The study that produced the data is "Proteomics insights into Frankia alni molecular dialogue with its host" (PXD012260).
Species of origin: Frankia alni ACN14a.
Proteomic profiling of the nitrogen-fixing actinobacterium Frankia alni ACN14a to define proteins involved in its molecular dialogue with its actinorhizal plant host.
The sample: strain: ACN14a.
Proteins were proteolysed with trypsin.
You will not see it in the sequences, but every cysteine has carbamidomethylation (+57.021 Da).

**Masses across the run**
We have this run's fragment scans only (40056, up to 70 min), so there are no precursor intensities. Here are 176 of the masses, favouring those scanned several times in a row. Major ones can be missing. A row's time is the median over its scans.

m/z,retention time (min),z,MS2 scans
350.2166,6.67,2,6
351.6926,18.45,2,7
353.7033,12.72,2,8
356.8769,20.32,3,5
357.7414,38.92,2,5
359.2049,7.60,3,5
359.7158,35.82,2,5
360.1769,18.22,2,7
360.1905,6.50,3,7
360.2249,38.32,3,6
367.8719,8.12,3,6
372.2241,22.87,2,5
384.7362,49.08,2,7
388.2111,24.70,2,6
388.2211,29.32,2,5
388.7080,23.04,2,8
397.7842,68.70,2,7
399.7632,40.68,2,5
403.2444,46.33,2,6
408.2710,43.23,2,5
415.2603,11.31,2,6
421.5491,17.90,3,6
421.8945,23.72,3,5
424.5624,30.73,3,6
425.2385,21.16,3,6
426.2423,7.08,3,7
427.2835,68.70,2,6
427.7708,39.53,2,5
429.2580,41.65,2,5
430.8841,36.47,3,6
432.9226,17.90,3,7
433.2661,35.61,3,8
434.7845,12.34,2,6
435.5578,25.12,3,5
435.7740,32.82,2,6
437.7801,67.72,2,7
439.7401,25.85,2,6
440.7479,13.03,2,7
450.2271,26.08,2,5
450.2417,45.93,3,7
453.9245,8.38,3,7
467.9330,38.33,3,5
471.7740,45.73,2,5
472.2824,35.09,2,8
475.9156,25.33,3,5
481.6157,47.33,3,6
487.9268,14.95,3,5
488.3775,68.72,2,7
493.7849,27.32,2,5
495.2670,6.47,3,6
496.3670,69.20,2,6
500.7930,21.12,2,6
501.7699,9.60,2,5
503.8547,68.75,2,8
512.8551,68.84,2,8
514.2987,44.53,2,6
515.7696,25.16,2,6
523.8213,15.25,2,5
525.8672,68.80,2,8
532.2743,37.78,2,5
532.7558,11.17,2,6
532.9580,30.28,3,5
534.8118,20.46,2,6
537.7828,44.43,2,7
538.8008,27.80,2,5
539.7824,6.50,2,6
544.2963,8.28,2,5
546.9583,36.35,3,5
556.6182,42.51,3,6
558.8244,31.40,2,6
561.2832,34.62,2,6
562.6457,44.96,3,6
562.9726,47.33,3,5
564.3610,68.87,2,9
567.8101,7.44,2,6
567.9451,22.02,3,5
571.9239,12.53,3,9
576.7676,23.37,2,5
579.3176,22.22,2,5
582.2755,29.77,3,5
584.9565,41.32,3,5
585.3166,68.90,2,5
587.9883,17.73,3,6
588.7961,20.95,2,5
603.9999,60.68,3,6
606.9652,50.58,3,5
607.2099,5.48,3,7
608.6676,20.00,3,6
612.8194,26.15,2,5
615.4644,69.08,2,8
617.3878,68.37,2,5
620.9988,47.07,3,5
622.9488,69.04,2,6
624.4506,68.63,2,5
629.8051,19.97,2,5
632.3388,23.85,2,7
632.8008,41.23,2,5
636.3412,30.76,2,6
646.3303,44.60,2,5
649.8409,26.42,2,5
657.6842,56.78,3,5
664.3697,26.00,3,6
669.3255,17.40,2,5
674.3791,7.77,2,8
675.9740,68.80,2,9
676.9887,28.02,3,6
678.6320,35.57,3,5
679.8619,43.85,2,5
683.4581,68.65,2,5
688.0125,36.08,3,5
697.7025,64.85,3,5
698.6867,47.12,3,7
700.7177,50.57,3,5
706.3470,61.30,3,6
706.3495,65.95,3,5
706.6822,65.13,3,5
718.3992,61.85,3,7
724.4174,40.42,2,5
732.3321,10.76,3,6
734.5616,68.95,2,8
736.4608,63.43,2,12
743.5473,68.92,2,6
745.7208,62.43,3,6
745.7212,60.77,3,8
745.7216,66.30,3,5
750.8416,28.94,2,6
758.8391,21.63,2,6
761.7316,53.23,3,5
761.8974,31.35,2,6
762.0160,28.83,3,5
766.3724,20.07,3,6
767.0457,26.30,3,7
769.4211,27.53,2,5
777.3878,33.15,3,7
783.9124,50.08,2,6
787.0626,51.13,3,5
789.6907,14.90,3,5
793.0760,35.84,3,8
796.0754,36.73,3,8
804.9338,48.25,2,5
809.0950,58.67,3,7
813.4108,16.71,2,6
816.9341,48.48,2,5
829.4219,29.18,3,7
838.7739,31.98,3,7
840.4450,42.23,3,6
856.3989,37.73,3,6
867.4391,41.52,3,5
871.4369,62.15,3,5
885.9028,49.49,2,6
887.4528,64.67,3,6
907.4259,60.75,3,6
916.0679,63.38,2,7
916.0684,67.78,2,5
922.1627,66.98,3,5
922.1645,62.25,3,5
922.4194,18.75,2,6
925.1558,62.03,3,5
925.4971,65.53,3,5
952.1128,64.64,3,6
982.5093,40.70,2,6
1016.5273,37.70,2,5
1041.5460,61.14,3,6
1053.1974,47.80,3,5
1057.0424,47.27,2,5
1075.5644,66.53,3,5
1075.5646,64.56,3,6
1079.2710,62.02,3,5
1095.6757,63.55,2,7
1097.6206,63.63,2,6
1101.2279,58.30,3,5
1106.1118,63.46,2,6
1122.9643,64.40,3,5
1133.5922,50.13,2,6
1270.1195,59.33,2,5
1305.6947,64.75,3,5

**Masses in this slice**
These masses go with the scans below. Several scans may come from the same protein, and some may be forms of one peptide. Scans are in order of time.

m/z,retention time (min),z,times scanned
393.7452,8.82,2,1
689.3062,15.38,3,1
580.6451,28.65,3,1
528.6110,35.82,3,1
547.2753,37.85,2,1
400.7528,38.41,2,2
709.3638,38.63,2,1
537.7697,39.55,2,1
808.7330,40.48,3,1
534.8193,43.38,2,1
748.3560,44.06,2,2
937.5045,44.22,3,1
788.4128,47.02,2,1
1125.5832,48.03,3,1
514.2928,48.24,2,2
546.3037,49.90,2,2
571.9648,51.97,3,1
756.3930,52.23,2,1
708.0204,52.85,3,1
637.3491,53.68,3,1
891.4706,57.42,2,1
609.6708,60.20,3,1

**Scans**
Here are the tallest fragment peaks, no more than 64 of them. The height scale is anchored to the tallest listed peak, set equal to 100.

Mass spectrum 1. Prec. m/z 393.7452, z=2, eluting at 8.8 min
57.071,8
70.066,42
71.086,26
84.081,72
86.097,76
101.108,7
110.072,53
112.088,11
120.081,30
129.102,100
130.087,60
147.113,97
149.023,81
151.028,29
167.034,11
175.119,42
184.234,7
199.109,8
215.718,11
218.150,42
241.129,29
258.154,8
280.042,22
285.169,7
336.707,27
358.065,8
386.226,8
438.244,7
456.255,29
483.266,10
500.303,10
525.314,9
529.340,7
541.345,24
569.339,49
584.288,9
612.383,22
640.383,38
Top candidate: TRPTLAK
Certainty: 98%
Next best: none in contention
Fragment ions:
ion	m/z
imm P	70.07
imm K-17	84.08
imm L/I	86.10
imm K	101.11
imm R-17	112.09
y1-18	129.10
y1-17	130.09
y1	147.11
internal PT	199.11
y2	218.15
b2-17	241.13
b2	258.15
b5^2	285.17
b4-18	438.24
b4	456.26
y5	529.34
a5	541.35
b5	569.34
a6	612.38
b6	640.38

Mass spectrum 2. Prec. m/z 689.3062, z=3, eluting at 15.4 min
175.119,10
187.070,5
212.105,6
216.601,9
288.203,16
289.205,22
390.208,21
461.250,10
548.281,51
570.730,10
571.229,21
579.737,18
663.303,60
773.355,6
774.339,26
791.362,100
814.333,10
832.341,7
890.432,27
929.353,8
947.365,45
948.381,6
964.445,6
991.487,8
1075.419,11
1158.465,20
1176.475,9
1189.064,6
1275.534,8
Top candidate: ETGDRDSADQTVQDSAGARS
Certainty: 90%
Next best: none in contention
Fragment ions:
ion	m/z
internal AD	187.07
y4	390.21
y5	461.25
y6	548.28
b11-18^2	579.74
y7	663.30
y8-18	773.36
y8-17	774.34
y8	791.36
b8-18	814.33
b8	832.34
y9	890.43
b9-18	929.35
b9	947.37
y10	991.49
b10	1075.42
b11-18	1158.47
b11	1176.48
b12	1275.53

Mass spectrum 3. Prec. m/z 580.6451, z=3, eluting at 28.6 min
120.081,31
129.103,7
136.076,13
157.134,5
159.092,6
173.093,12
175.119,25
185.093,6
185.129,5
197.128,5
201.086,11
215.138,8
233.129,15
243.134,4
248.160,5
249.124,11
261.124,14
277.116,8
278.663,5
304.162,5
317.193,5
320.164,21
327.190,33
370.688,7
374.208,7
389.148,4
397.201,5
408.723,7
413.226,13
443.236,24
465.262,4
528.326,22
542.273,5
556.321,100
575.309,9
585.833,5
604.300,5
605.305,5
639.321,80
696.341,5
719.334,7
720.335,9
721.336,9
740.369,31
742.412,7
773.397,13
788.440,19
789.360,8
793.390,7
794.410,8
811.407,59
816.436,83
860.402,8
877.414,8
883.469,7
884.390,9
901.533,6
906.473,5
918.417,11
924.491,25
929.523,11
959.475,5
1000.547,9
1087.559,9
Top candidate: RSAGALPYLATPEHTR
Certainty: 99%
Next best: none in contention
Fragment ions:
ion	m/z
imm Y	136.08
internal AL-28	157.13
internal AT	173.09
y1	175.12
internal AL	185.13
internal PY-28	233.13
internal PY	261.12
b6^2	278.66
y5^2	320.16
b7^2	327.19
y6^2	370.69
internal LPY	374.21
y7-18^2	397.20
b8^2	408.72
y3	413.23
b5	443.24
b9^2	465.26
a6	528.33
y4	542.27
b6	556.32
y5	639.32
y6	740.37
a8	788.44
y7-18	793.39
y7	811.41
b8	816.44
a9	901.53
y8-18	906.47
y8	924.49
b9	929.52
y9	1087.56

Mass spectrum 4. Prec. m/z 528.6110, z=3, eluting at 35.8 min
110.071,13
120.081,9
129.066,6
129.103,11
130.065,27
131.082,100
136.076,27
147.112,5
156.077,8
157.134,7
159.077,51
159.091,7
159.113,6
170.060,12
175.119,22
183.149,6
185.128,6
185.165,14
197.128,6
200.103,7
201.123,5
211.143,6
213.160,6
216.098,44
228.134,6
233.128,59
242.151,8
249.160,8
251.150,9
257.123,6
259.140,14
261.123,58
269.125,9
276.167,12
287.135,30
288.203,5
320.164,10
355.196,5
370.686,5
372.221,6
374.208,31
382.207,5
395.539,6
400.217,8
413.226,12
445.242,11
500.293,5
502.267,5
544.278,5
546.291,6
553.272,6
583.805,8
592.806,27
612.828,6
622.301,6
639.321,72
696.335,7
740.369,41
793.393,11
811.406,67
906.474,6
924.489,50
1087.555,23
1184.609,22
Compared with scan 3, the neutral mass is about 156.10 Da lighter. Recurring here: that scan's y3, y5, y5^2, y6, y6^2, y7, y8 and y9. Moved by the same mass: scan 3's b5 to 287.14 (b4 here), b6 to 400.22 (b5 here).
Top candidate: SAGALPYLATPEHTR
Certainty: 99%
Next best: none in contention
Fragment ions:
ion	m/z
imm H	110.07
internal AG	129.07
a2	131.08
imm Y	136.08
internal AL-28	157.13
b2	159.08
y1	175.12
internal LP-28	183.15
internal AL	185.13
internal AGA	200.10
internal LP	211.14
b3	216.10
internal PY-28	233.13
internal GAL	242.15
y2-17	259.14
internal PY	261.12
b4-18	269.13
y2	276.17
b4	287.14
y5^2	320.16
y6^2	370.69
internal LPY	374.21
b5-18	382.21
b5	400.22
y3	413.23
internal ALPY	445.24
y9^2	544.28
internal PYLAT	546.29
y10-18^2	583.81
y10^2	592.81
y5-17	622.30
y5	639.32
y6	740.37
y7-18	793.39
y7	811.41
y8-18	906.47
y8	924.49
y9	1087.56
y10	1184.61

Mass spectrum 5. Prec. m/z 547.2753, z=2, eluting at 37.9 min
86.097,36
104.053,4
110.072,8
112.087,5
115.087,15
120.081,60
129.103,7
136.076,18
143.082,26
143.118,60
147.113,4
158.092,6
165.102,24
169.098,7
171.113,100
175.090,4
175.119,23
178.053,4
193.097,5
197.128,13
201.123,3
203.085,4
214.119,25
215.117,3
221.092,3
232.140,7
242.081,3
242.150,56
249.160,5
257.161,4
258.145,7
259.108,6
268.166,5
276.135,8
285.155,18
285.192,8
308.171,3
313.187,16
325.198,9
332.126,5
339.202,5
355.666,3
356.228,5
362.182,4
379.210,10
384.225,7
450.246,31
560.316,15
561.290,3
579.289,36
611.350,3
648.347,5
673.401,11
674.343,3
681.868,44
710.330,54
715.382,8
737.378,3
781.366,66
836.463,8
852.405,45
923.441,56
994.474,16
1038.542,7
Top candidate: VAAAAMEAFGR
Certainty: 99%
Next best: none in contention
Fragment ions:
ion	m/z
imm M	104.05
imm R-17	112.09
internal AA-28	115.09
imm F	120.08
internal AA	143.08
a2	143.12
y1-17	158.09
b2	171.11
internal AM-28	175.09
y1	175.12
internal AM	203.09
internal AAA	214.12
y2-17	215.12
y2	232.14
b3	242.15
internal AFG	276.14
internal AAAA	285.16
a4	285.19
b4	313.19
internal AME	332.13
y6^2	355.67
a5	356.23
y3-17	362.18
y3	379.21
b5	384.23
y4	450.25
y5	579.29
y6	710.33
y7	781.37
y8	852.41
y9	923.44
y10	994.47

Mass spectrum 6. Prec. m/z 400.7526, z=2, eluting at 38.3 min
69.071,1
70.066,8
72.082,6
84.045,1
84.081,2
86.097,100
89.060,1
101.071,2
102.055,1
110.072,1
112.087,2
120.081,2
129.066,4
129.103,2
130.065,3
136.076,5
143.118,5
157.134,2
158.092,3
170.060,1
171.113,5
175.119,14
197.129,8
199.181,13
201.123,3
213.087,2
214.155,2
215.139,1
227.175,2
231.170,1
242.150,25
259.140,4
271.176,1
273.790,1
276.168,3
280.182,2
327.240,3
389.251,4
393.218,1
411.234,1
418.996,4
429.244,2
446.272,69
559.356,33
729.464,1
Top candidate: AGLIGLTR
Certainty: 99%
Next best: none in contention
Fragment ions:
ion	m/z
imm L/I	86.10
a2	101.07
imm R-17	112.09
b2	129.07
internal GL-28	143.12
y1-17	158.09
internal GL	171.11
y1	175.12
internal LT-18	197.13
internal LI-28	199.18
a3	214.16
internal LT	215.14
internal LI	227.18
b3	242.15
y2-17	259.14
y5-18^2	271.18
y2	276.17
y5^2	280.18
y3	389.25
y4-17	429.24
y4	446.27
y5	559.36
y7	729.46

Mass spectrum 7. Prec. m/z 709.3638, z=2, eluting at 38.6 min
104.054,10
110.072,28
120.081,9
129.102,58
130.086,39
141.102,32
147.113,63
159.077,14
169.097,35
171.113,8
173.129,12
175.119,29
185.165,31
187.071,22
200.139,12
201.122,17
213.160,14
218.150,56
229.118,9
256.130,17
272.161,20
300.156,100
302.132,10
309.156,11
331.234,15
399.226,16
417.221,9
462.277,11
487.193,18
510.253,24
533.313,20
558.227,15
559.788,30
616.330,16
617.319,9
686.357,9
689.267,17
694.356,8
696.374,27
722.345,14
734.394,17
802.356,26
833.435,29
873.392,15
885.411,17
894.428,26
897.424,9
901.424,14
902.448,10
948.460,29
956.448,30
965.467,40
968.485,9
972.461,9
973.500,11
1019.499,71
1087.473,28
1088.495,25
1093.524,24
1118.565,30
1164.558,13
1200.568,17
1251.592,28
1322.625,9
Top candidate: ADIVADHYAMLAK
Certainty: 99%
Next best: none in contention
Fragment ions:
ion	m/z
imm M	104.05
imm H	110.07
y1-18	129.10
y1-17	130.09
y1	147.11
a2	159.08
internal VA	171.11
internal IV-28	185.17
b2	187.07
y2-18	200.14
y2-17	201.12
internal IV	213.16
y2	218.15
internal DI	229.12
a3	272.16
b3	300.16
y3	331.23
b4	399.23
y7^2	417.22
y4	462.28
internal ADHY	487.19
y9^2	510.25
y5	533.31
y10^2	559.79
y11^2	616.33
a7	694.36
y6	696.37
b7	722.35
y7	833.44
b8	885.41
y8	948.46
b9	956.45
y9	1019.50
y10	1118.57
b11	1200.57

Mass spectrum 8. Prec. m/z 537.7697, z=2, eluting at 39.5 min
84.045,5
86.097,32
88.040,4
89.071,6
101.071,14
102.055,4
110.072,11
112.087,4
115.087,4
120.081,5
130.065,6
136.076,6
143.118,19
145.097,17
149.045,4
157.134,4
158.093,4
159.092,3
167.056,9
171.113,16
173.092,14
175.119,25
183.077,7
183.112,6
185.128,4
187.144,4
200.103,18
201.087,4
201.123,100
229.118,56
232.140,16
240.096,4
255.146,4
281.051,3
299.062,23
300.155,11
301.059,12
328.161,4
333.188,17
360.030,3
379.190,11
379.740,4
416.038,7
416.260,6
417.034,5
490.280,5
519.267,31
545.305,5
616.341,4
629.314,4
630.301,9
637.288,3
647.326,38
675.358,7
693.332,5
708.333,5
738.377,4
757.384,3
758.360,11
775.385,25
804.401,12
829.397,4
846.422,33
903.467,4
Top candidate: DLAQQWTGR
Certainty: 99%
Next best: none in contention
Fragment ions:
ion	m/z
imm Q-17	84.05
imm L/I	86.10
a1	88.04
imm Q	101.07
imm R-17	112.09
internal LA-28	157.13
y1-17	158.09
imm W	159.09
y1	175.12
internal LA	185.13
internal AQ	200.10
a2	201.12
b2	229.12
y2	232.14
b3	300.16
internal AQQ	328.16
y3	333.19
y6-18^2	379.19
y4	519.27
y5-18	629.31
y5-17	630.30
y5	647.33
y6-17	758.36
y6	775.39
y7-17	829.40
y7	846.42

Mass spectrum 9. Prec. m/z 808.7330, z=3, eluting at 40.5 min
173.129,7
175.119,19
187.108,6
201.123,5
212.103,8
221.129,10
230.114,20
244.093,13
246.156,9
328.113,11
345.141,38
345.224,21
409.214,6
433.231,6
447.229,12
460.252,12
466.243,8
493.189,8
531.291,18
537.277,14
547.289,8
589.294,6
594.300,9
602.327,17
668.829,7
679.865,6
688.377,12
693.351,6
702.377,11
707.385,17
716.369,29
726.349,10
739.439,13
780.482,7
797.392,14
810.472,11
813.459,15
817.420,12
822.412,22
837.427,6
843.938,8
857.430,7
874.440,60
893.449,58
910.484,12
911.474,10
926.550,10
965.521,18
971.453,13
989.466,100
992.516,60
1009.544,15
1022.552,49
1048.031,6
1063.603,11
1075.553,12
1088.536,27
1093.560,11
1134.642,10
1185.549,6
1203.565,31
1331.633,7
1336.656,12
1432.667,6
Top candidate: SLQHAGIDAVTQDVDGTNAADVAR
Certainty: 99%
Next best: none in contention
Fragment ions:
ion	m/z
a2	173.13
y1	175.12
b2	201.12
internal TQ-18	212.10
internal TQ	230.11
internal QD	244.09
y2	246.16
internal TQD	345.14
y3	345.22
y8^2	409.21
b9^2	447.23
y4	460.25
b4	466.24
y5	531.29
b5	537.28
b11^2	547.29
b6	594.30
y6	602.33
b13^2	668.83
b7	707.39
y7	716.37
y8	817.42
b8	822.41
y9	874.44
b9	893.45
y10-18	971.45
y10	989.47
b10	992.52
b11-18	1075.55
y11	1088.54
b11	1093.56
y12-18	1185.55
y12	1203.57
y13	1331.63
b13	1336.66
y14	1432.67
Apparently also in the isolation window: FVFRGETKPNQVPDAPPVDLAK (3+, m/z 809.10): y7 739.44, y8 810.47, b7 837.43, b8 965.52, y10 1022.55

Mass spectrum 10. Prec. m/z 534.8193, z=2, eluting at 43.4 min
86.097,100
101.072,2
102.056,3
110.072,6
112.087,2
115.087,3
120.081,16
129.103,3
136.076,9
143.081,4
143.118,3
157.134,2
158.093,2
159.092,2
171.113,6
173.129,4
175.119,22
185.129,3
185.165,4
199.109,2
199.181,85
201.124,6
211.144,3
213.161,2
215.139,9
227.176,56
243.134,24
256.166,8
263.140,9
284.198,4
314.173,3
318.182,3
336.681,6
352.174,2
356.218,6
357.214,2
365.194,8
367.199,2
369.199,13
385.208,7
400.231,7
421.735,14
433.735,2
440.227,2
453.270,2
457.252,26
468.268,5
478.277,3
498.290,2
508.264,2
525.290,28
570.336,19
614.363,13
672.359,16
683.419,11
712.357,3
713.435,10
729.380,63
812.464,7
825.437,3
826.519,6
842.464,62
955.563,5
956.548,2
Top candidate: LLLGFGVGHR
Certainty: 99%
Next best: none in contention
Fragment ions:
ion	m/z
imm L/I	86.10
imm H	110.07
imm R-17	112.09
imm F	120.08
internal LG-28	143.12
y1-17	158.09
internal LG	171.11
y1	175.12
a2	199.18
b2	227.18
internal LLG	284.20
internal LGF	318.18
y6^2	336.68
y3-17	352.17
y7^2	365.19
y3	369.20
y8^2	421.74
y4	468.27
y9^2	478.28
y5-17	508.26
y5	525.29
y6	672.36
y7-17	712.36
y7	729.38
y8-17	825.44
y8	842.46

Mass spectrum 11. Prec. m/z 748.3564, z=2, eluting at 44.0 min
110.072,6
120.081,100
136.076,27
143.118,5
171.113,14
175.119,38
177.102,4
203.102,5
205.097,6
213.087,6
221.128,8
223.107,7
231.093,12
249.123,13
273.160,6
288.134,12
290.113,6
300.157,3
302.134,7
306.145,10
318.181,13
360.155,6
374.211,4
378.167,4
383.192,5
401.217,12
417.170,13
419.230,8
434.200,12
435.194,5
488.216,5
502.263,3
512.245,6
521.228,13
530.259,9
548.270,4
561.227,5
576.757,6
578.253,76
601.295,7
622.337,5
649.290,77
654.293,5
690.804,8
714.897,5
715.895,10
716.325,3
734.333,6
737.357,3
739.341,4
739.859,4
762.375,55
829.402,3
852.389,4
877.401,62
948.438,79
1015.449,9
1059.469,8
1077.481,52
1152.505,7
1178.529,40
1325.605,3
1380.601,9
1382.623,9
Top candidate: LGFTEADLAGSGSDR
Certainty: 99%
Next best: none in contention
Fragment ions:
ion	m/z
imm F	120.08
a2	143.12
b2	171.11
y1	175.12
internal GF-28	177.10
internal GF	205.10
internal FT-28	221.13
internal FT	249.12
internal GFT-18	288.13
internal ADL	300.16
internal TEA	302.13
internal GFT	306.15
b3	318.18
y3-17	360.16
internal FTE	378.17
b4-18	401.22
y4-17	417.17
b4	419.23
y4	434.20
y5	521.23
b5-18	530.26
b5	548.27
y6-17	561.23
y6	578.25
b6-18	601.30
y7	649.29
y13-18^2	654.29
b7-18	716.33
b7	734.33
y8	762.38
b8-18	829.40
y9	877.40
y10	948.44
y11-18	1059.47
y11	1077.48
y12	1178.53
y13	1325.61
y14	1382.62

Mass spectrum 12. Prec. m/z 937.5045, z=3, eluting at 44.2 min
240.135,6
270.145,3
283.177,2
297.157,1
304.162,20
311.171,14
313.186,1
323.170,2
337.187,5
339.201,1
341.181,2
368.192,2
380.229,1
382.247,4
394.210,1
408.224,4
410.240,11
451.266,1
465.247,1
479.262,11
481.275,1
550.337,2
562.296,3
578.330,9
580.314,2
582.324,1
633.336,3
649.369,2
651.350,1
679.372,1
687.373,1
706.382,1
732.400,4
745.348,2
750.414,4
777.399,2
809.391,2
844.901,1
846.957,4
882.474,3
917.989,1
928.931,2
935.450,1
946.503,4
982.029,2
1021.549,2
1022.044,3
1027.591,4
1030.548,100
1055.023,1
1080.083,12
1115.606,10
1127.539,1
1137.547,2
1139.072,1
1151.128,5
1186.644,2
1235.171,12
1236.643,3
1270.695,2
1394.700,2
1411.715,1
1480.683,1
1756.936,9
Top candidate: TAPAPAAAVPAGAAPLAPVAAATRPTGADER via the M+1 peak
Certainty: 99%
Next best: none in contention
Fragment ions:
ion	m/z
internal APA	240.14
b3	270.15
internal PAGA	297.16
y2	304.16
internal APAA	311.17
a4	313.19
b4-18	323.17
internal APAP	337.19
internal AAVP	339.20
b4	341.18
internal PAGAA	368.19
internal PAPAA	408.22
internal PAAAV	410.24
internal PAGAAP	465.25
internal PAPAAA	479.26
b7-18	562.30
b7	580.31
b8-18	633.34
b8	651.35
y14^2	706.38
b9-18	732.40
y7	745.35
b9	750.41
y17^2	846.96
y18^2	882.47
y19^2	917.99
y20^2	946.50
y21^2	982.03
y22-18^2	1021.55
y22-17^2	1022.04
y22^2	1030.55
y23^2	1080.08
y24^2	1115.61
y11-17	1127.54
y25^2	1151.13
y26^2	1186.64
y27^2	1235.17
y28^2	1270.70
y14-17	1394.70
y14	1411.72

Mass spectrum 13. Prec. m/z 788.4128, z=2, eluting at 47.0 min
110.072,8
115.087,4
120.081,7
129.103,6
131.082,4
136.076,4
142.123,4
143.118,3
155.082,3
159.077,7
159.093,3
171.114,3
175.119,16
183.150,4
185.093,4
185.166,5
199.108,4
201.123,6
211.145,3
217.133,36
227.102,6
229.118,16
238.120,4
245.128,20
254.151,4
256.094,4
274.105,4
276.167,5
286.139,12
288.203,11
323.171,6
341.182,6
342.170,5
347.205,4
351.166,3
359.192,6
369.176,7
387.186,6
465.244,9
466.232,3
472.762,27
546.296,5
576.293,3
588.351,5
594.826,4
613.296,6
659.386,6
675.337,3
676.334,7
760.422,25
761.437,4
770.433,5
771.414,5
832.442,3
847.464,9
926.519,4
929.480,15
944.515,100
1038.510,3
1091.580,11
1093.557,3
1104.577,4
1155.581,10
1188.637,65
Top candidate: LDGTPFPSTAQLATR via the M+1 peak
Certainty: 99%
Next best: none in contention
Fragment ions:
ion	m/z
imm F	120.08
internal GT-28	131.08
internal GT	159.08
internal TP-28	171.11
y1	175.12
internal PS	185.09
internal TP	199.11
a2	201.12
internal PF-28	217.13
b2	229.12
internal PF	245.13
internal DGT-18	256.09
internal DGT	274.11
y2	276.17
b3	286.14
y3	347.21
a4	359.19
b4-18	369.18
b4	387.19
b5-18	466.23
y9^2	472.76
y10^2	546.30
y5	588.35
y11^2	594.83
b6-18	613.30
y6	659.39
y8	847.46
y9	944.52
y10	1091.58
y11	1188.64

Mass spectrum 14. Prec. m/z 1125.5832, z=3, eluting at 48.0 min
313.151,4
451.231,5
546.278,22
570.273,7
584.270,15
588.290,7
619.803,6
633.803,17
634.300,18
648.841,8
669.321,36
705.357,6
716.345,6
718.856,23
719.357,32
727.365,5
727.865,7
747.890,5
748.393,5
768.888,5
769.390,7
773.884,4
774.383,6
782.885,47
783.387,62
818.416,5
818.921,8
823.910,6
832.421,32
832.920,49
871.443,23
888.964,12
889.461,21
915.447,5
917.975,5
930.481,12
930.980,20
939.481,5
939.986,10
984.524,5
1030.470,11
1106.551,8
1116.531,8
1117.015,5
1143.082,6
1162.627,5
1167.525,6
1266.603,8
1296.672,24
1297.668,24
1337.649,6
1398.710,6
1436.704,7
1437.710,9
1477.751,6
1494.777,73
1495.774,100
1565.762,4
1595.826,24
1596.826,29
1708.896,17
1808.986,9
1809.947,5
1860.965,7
Top candidate: IAEHHQAGADHVAVQVLTPTPSQLPLDQWGR via the M+3 peak
Certainty: 98%
Next best: none in contention
Fragment ions:
ion	m/z
internal PSQ	313.15
b4	451.23
y4	546.28
b5-18	570.27
b11^2	584.27
b5	588.29
b12^2	633.80
b12^2+i	634.30
y11^2	648.84
b13^2	669.32
b6	716.35
b14^2	718.86
b14^2+i	719.36
y13^2	747.89
y13^2+i	748.39
b15-18^2	773.88
y6	774.38
b15^2	782.89
b15^2+i	783.39
b16-17^2	823.91
b16^2	832.42
b16^2+i	832.92
y7	871.44
b17^2	888.96
b17^2+i	889.46
b9	915.45
b18-18^2	930.48
b18-17^2	930.98
b18^2	939.48
b18^2+i	939.99
y8	984.52
b10	1030.47
y21-18^2	1162.63
b11	1167.53
b12	1266.60
y11	1296.67
y11+i	1297.67
b13	1337.65
b14	1436.70
b14+i	1437.71
b28^2	1477.75
y13	1494.78
y13+i	1495.77
y14	1595.83
y14+i	1596.83
y15	1708.90
b18-17	1860.97

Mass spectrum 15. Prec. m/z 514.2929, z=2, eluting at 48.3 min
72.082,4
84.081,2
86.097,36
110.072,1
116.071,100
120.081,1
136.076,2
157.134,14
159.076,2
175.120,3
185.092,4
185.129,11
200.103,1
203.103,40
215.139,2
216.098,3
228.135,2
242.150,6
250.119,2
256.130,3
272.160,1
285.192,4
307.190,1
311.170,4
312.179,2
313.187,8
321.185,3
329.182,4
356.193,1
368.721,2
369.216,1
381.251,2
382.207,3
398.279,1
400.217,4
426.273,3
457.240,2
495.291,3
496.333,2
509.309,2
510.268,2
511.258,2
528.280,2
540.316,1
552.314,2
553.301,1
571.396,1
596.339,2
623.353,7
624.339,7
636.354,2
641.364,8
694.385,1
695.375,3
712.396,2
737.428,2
Top candidate: LAGAINTLASP
Certainty: 99%
Next best: none in contention
Fragment ions:
ion	m/z
imm L/I	86.10
y1	116.07
a2	157.13
internal AS	159.08
y2-18	185.09
b2	185.13
internal AGA	200.10
y2	203.10
internal TL	215.14
internal NT	216.10
internal IN	228.14
b3	242.15
y3-18	256.13
internal LAS	272.16
a4	285.19
internal INT-18	311.17
b4	313.19
internal INT	329.18
internal GAIN	356.19
y4-18	369.22
a5	398.28
internal AINT	400.22
b5	426.27
b6	540.32
b7-18	623.35
b7-17	624.34
b7	641.36
b8-17	737.43

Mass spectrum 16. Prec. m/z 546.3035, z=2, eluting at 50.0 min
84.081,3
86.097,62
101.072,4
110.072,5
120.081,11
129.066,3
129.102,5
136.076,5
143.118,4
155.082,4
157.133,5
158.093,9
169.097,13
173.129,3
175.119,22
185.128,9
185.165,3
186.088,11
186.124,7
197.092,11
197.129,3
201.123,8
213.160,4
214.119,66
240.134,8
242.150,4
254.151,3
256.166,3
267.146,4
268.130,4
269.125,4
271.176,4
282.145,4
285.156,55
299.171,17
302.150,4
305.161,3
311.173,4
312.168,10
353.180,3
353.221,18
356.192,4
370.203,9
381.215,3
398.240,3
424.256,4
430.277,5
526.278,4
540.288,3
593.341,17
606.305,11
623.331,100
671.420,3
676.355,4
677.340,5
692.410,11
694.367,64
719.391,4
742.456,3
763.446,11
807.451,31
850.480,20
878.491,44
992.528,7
Top candidate: VNALAPGFFR
Certainty: 99%
Next best: none in contention
Fragment ions:
ion	m/z
imm L/I	86.10
imm F	120.08
internal PG	155.08
internal AL-28	157.13
y1-17	158.09
internal AP	169.10
y1	175.12
internal AL	185.13
internal NA	186.09
a2	186.12
b2-17	197.09
b2	214.12
internal ALA	256.17
b3-18	267.15
b3-17	268.13
b3	285.16
internal NAL	299.17
internal PGF	302.15
y2-17	305.16
y5^2	312.17
internal ALAP	353.22
b4-17	381.22
b4	398.24
y4	526.28
y5-17	606.31
y5	623.33
y6-17	677.34
y6	694.37
y7	807.45
y8	878.49
y9	992.53
Apparently also in the isolation window: GALSAVYALAR (2+, m/z 546.32): b2 129.07, b3 242.15, y4 430.28, y5 593.34, y6 692.41, y7 763.45, y8 850.48

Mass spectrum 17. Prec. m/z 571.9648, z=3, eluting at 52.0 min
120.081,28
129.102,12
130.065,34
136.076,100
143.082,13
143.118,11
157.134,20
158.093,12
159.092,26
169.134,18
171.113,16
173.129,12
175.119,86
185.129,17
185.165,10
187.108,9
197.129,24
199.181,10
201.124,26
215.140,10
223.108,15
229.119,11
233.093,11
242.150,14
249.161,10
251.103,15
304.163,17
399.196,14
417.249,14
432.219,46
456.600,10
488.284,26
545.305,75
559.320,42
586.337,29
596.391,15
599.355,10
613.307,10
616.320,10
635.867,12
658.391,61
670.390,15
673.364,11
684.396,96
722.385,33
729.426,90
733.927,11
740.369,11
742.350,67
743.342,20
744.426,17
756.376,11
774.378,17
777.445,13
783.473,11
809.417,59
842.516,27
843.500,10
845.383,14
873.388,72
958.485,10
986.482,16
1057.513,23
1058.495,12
Top candidate: QLAGTYASLSYAALER
Certainty: 99%
Next best: none in contention
Fragment ions:
ion	m/z
imm Y	136.08
y1-17	158.09
y1	175.12
b2	242.15
y2	304.16
y3	417.25
y4	488.28
y5	559.32
y6	722.39
b8-18	774.38
y7	809.42

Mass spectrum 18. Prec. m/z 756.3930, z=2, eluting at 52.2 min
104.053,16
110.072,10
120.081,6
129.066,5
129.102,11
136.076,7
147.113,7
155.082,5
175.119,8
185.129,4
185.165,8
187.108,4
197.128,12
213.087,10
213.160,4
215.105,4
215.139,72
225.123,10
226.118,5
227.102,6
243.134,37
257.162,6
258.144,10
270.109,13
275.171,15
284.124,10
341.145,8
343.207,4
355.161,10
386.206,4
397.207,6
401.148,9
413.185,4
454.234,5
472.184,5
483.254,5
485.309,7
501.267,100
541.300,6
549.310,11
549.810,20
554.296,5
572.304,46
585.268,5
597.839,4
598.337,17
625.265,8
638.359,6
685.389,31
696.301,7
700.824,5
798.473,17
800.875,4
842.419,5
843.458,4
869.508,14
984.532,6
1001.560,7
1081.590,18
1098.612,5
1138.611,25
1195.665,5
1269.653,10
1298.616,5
Top candidate: EIMGPDALLAPEQK
Certainty: 99%
Next best: none in contention
Fragment ions:
ion	m/z
imm M	104.05
y1-18	129.10
y1	147.11
internal GP	155.08
internal AL	185.13
internal PD	213.09
a2	215.14
b2-18	225.12
internal PE	227.10
b2	243.13
y2-18	257.16
y2-17	258.14
internal GPD	270.11
y2	275.17
internal PDA	284.12
internal GPDA	341.15
internal PEQ	355.16
y3-18	386.21
internal PDAL	397.21
internal MGPD	401.15
b4-18	413.19
y4-18	483.25
y4	501.27
y10^2	541.30
y5-18	554.30
y5	572.30
b6-18	625.27
y6	685.39
b7-18	696.30
y7	798.47
y8	869.51
y9	984.53
y10	1081.59
y11	1138.61
y12	1269.65

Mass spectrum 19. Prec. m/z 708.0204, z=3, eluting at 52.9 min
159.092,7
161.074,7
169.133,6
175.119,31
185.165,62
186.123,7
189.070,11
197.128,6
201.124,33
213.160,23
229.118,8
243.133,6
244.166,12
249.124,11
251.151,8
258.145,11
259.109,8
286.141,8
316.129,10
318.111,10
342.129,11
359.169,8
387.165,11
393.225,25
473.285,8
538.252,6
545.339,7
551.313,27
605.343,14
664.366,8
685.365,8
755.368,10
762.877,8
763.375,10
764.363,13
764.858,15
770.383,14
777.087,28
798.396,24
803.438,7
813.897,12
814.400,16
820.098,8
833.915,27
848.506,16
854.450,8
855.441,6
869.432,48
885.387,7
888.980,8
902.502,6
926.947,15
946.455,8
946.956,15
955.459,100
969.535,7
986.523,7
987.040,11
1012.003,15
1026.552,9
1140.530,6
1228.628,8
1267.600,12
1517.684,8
Top candidate: VLGDAAATRPGLDDVYDAFR
Certainty: 99%
Next best: none in contention
Fragment ions:
ion	m/z
y1	175.12
a2	185.17
internal LD-28	201.12
b2	213.16
internal LD	229.12
internal LGD	286.14
y3	393.23
y13^2	762.88
y13^2+i	763.38
y6	770.38
y14^2	798.40
y15^2	833.92
y16^2	869.43
y17^2	926.95
y18-18^2	946.46
y18-18^2+i	946.96
y18^2	955.46
y19^2	1012.00
y11	1267.60

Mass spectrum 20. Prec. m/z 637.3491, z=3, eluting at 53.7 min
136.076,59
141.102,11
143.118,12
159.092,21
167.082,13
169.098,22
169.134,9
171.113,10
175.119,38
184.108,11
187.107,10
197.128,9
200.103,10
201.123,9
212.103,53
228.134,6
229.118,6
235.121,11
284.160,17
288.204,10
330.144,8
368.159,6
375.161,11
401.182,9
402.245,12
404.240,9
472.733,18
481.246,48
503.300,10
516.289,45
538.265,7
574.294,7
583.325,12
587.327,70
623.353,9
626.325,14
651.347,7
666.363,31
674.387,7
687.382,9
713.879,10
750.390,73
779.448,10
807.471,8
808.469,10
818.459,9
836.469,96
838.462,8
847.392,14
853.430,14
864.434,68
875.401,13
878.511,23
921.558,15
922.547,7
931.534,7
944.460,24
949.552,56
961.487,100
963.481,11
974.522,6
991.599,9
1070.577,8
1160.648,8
Top candidate: KGIGFYLGLPNYANNLR
Certainty: 99%
Next best: none in contention
Fragment ions:
ion	m/z
imm Y	136.08
b3-18^2	141.10
internal GI-28	143.12
b2-17	169.10
internal GI	171.11
y1	175.12
internal PN-28	184.11
internal PN	212.10
internal NL	228.13
y2	288.20
internal GFY	368.16
y3	402.25
y8-17^2	472.73
y8^2	481.25
b5	503.30
y4	516.29
y5	587.33
b6	666.36
y6	750.39
b7	779.45
a8	808.47
b8-18	818.46
b8	836.47
y7	864.43
a9	921.56
b9-18	931.53
y8-17	944.46
b9	949.55
y8	961.49
b11	1160.65

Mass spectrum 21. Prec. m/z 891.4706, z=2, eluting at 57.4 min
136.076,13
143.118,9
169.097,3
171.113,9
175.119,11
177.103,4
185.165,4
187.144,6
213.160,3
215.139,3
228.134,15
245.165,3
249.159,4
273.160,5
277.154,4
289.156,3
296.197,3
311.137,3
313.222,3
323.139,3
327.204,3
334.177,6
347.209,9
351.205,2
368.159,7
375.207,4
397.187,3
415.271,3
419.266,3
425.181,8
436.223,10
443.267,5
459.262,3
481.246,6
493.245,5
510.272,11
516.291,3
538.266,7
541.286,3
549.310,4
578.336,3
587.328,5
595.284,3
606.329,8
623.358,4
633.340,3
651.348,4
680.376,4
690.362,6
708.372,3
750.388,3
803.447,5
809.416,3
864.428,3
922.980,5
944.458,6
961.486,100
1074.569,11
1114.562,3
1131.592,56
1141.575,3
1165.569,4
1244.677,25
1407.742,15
Relative to scan 20, this peptide measures about 128.10 Da lighter. The peaks in common include scan 20's y1, y4, y5, y6, y7, y8 and y8^2. Shifted by that mass: that scan's b5 to 375.21 (b4 here), b6 to 538.27 (b5 here), b7 to 651.35 (b6 here), b8 to 708.37 (b7 here).
Top candidate: GIGFYLGLPNYANNLR
Certainty: 99%
Next best: none in contention
Fragment ions:
ion	m/z
imm Y	136.08
a2	143.12
b2	171.11
y1	175.12
b3	228.13
internal YL-28	249.16
internal YL	277.15
internal FY	311.14
internal YLG	334.18
a4	347.21
internal GFY	368.16
b4	375.21
y8^2	481.25
a5	510.27
y4	516.29
b5	538.27
y5	587.33
a6	623.36
b6-18	633.34
b6	651.35
a7	680.38
b7-18	690.36
b7	708.37
y6	750.39
b8-18	803.45
y7	864.43
y8-17	944.46
y8	961.49
y9	1074.57
y10-17	1114.56
y10	1131.59
y11	1244.68
y12	1407.74

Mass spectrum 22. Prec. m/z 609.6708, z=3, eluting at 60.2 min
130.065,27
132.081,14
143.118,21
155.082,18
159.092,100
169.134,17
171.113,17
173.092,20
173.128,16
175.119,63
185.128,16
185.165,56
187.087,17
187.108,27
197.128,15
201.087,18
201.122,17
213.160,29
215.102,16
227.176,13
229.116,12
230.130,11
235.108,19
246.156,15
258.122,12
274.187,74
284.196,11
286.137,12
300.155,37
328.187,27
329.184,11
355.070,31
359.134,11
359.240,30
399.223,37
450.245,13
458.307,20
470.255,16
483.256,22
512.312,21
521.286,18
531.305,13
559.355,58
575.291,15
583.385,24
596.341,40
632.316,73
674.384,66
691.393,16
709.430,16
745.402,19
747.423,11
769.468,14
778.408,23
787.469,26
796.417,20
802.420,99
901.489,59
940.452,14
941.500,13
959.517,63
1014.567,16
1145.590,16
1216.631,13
Top candidate: LVDALVAWGDLDTVLAR
Certainty: 99%
Next best: none in contention
Fragment ions:
ion	m/z
imm W	159.09
y1	175.12
a2	185.17
b2	213.16
y2	246.16
internal ALV	284.20
internal DAL	300.16
b3	328.19
y6-17^2	329.18
internal WGD	359.13
y3	359.24
b4	399.22
y4	458.31
b5	512.31
y5	559.36
y6	674.38
y7	787.47
y9-18	941.50
y9	959.52
y10	1145.59
y11	1216.63

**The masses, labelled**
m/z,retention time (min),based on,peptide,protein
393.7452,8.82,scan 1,TRPTLAK,Lipopolysaccharide assembly protein A domain-containing protein (Q0RBJ0)
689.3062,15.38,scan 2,ETGDRDSADQTVQDSAGARS,Lipopolysaccharide assembly protein A domain-containing protein (Q0RBJ0)
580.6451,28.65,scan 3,RSAGALPYLATPEHTR,Luciferase-like domain-containing protein (Q0RBE0)
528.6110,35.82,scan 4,SAGALPYLATPEHTR,Luciferase-like domain-containing protein (Q0RBE0)
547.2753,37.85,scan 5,VAAAAMEAFGR,Dehydrogenase (Q0RSM7)
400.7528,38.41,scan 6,AGLIGLTR,Dehydrogenase (Q0RSM7)
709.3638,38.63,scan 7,ADIVADHYAMLAK,Luciferase-like domain-containing protein (Q0RBE0)
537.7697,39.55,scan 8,DLAQQWTGR,Dehydrogenase (Q0RSM7)
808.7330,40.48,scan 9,SLQHAGIDAVTQDVDGTNAADVAR,Leucine-binding protein domain-containing protein (Q0RJ40)
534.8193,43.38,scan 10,LLLGFGVGHR,Luciferase-like domain-containing protein (Q0RBE0)
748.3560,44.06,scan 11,LGFTEADLAGSGSDR,Luciferase-like domain-containing protein (Q0RBE0)
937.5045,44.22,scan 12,TAPAPAAAVPAGAAPLAPVAAATRPTGADER via the M+1 peak,Lipopolysaccharide assembly protein A domain-containing protein (Q0RBJ0)
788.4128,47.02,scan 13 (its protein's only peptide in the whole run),LDGTPFPSTAQLATR via the M+1 peak,Guanylate cyclase (Q0RND4) (rests on one peptide)
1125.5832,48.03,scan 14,IAEHHQAGADHVAVQVLTPTPSQLPLDQWGR via the M+3 peak,Luciferase-like domain-containing protein (Q0RBE0)
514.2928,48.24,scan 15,LAGAINTLASP,Luciferase-like domain-containing protein (Q0RBE0)
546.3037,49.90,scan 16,VNALAPGFFR,Dehydrogenase (Q0RSM7)
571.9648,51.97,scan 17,QLAGTYASLSYAALER,Leucine-binding protein domain-containing protein (Q0RJ40)
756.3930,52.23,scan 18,EIMGPDALLAPEQK,Luciferase-like domain-containing protein (Q0RBE0)
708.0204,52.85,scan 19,VLGDAAATRPGLDDVYDAFR,egtB
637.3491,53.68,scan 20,KGIGFYLGLPNYANNLR,Luciferase-like domain-containing protein (Q0RBE0)
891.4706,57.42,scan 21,GIGFYLGLPNYANNLR,Luciferase-like domain-containing protein (Q0RBE0)
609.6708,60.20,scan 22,LVDALVAWGDLDTVLAR,Luciferase-like domain-containing protein (Q0RBE0)

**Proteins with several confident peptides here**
- Scans 1, 2 and 12: 3 peptides of Lipopolysaccharide assembly protein A domain-containing protein (FRAAL6572, Q0RBJ0). These scans cover residues 81-111, 119-125 and 267-286 of its 286 residues.
- Scans 3, 4, 7, 10, 11, 14, 15, 18, 20, 21 and 22: 11 peptides of Luciferase-like domain-containing protein (FRAAL6623, Q0RBE0). These scans cover residues 75-87, 93-102, 153-168, 172-185, 201-217 and 219-292 of its 292 residues.
- Scans 5, 6, 8 and 16: 4 peptides of Dehydrogenase (FRAAL0762, Q0RSM7). These scans cover residues 141-151, 227-243 and 248-257 of its 316 residues.
- Scans 9 and 17: 2 peptides of Leucine-binding protein domain-containing protein (FRAAL3830, Q0RJ40). These scans cover residues 161-184 and 237-252 of its 367 residues.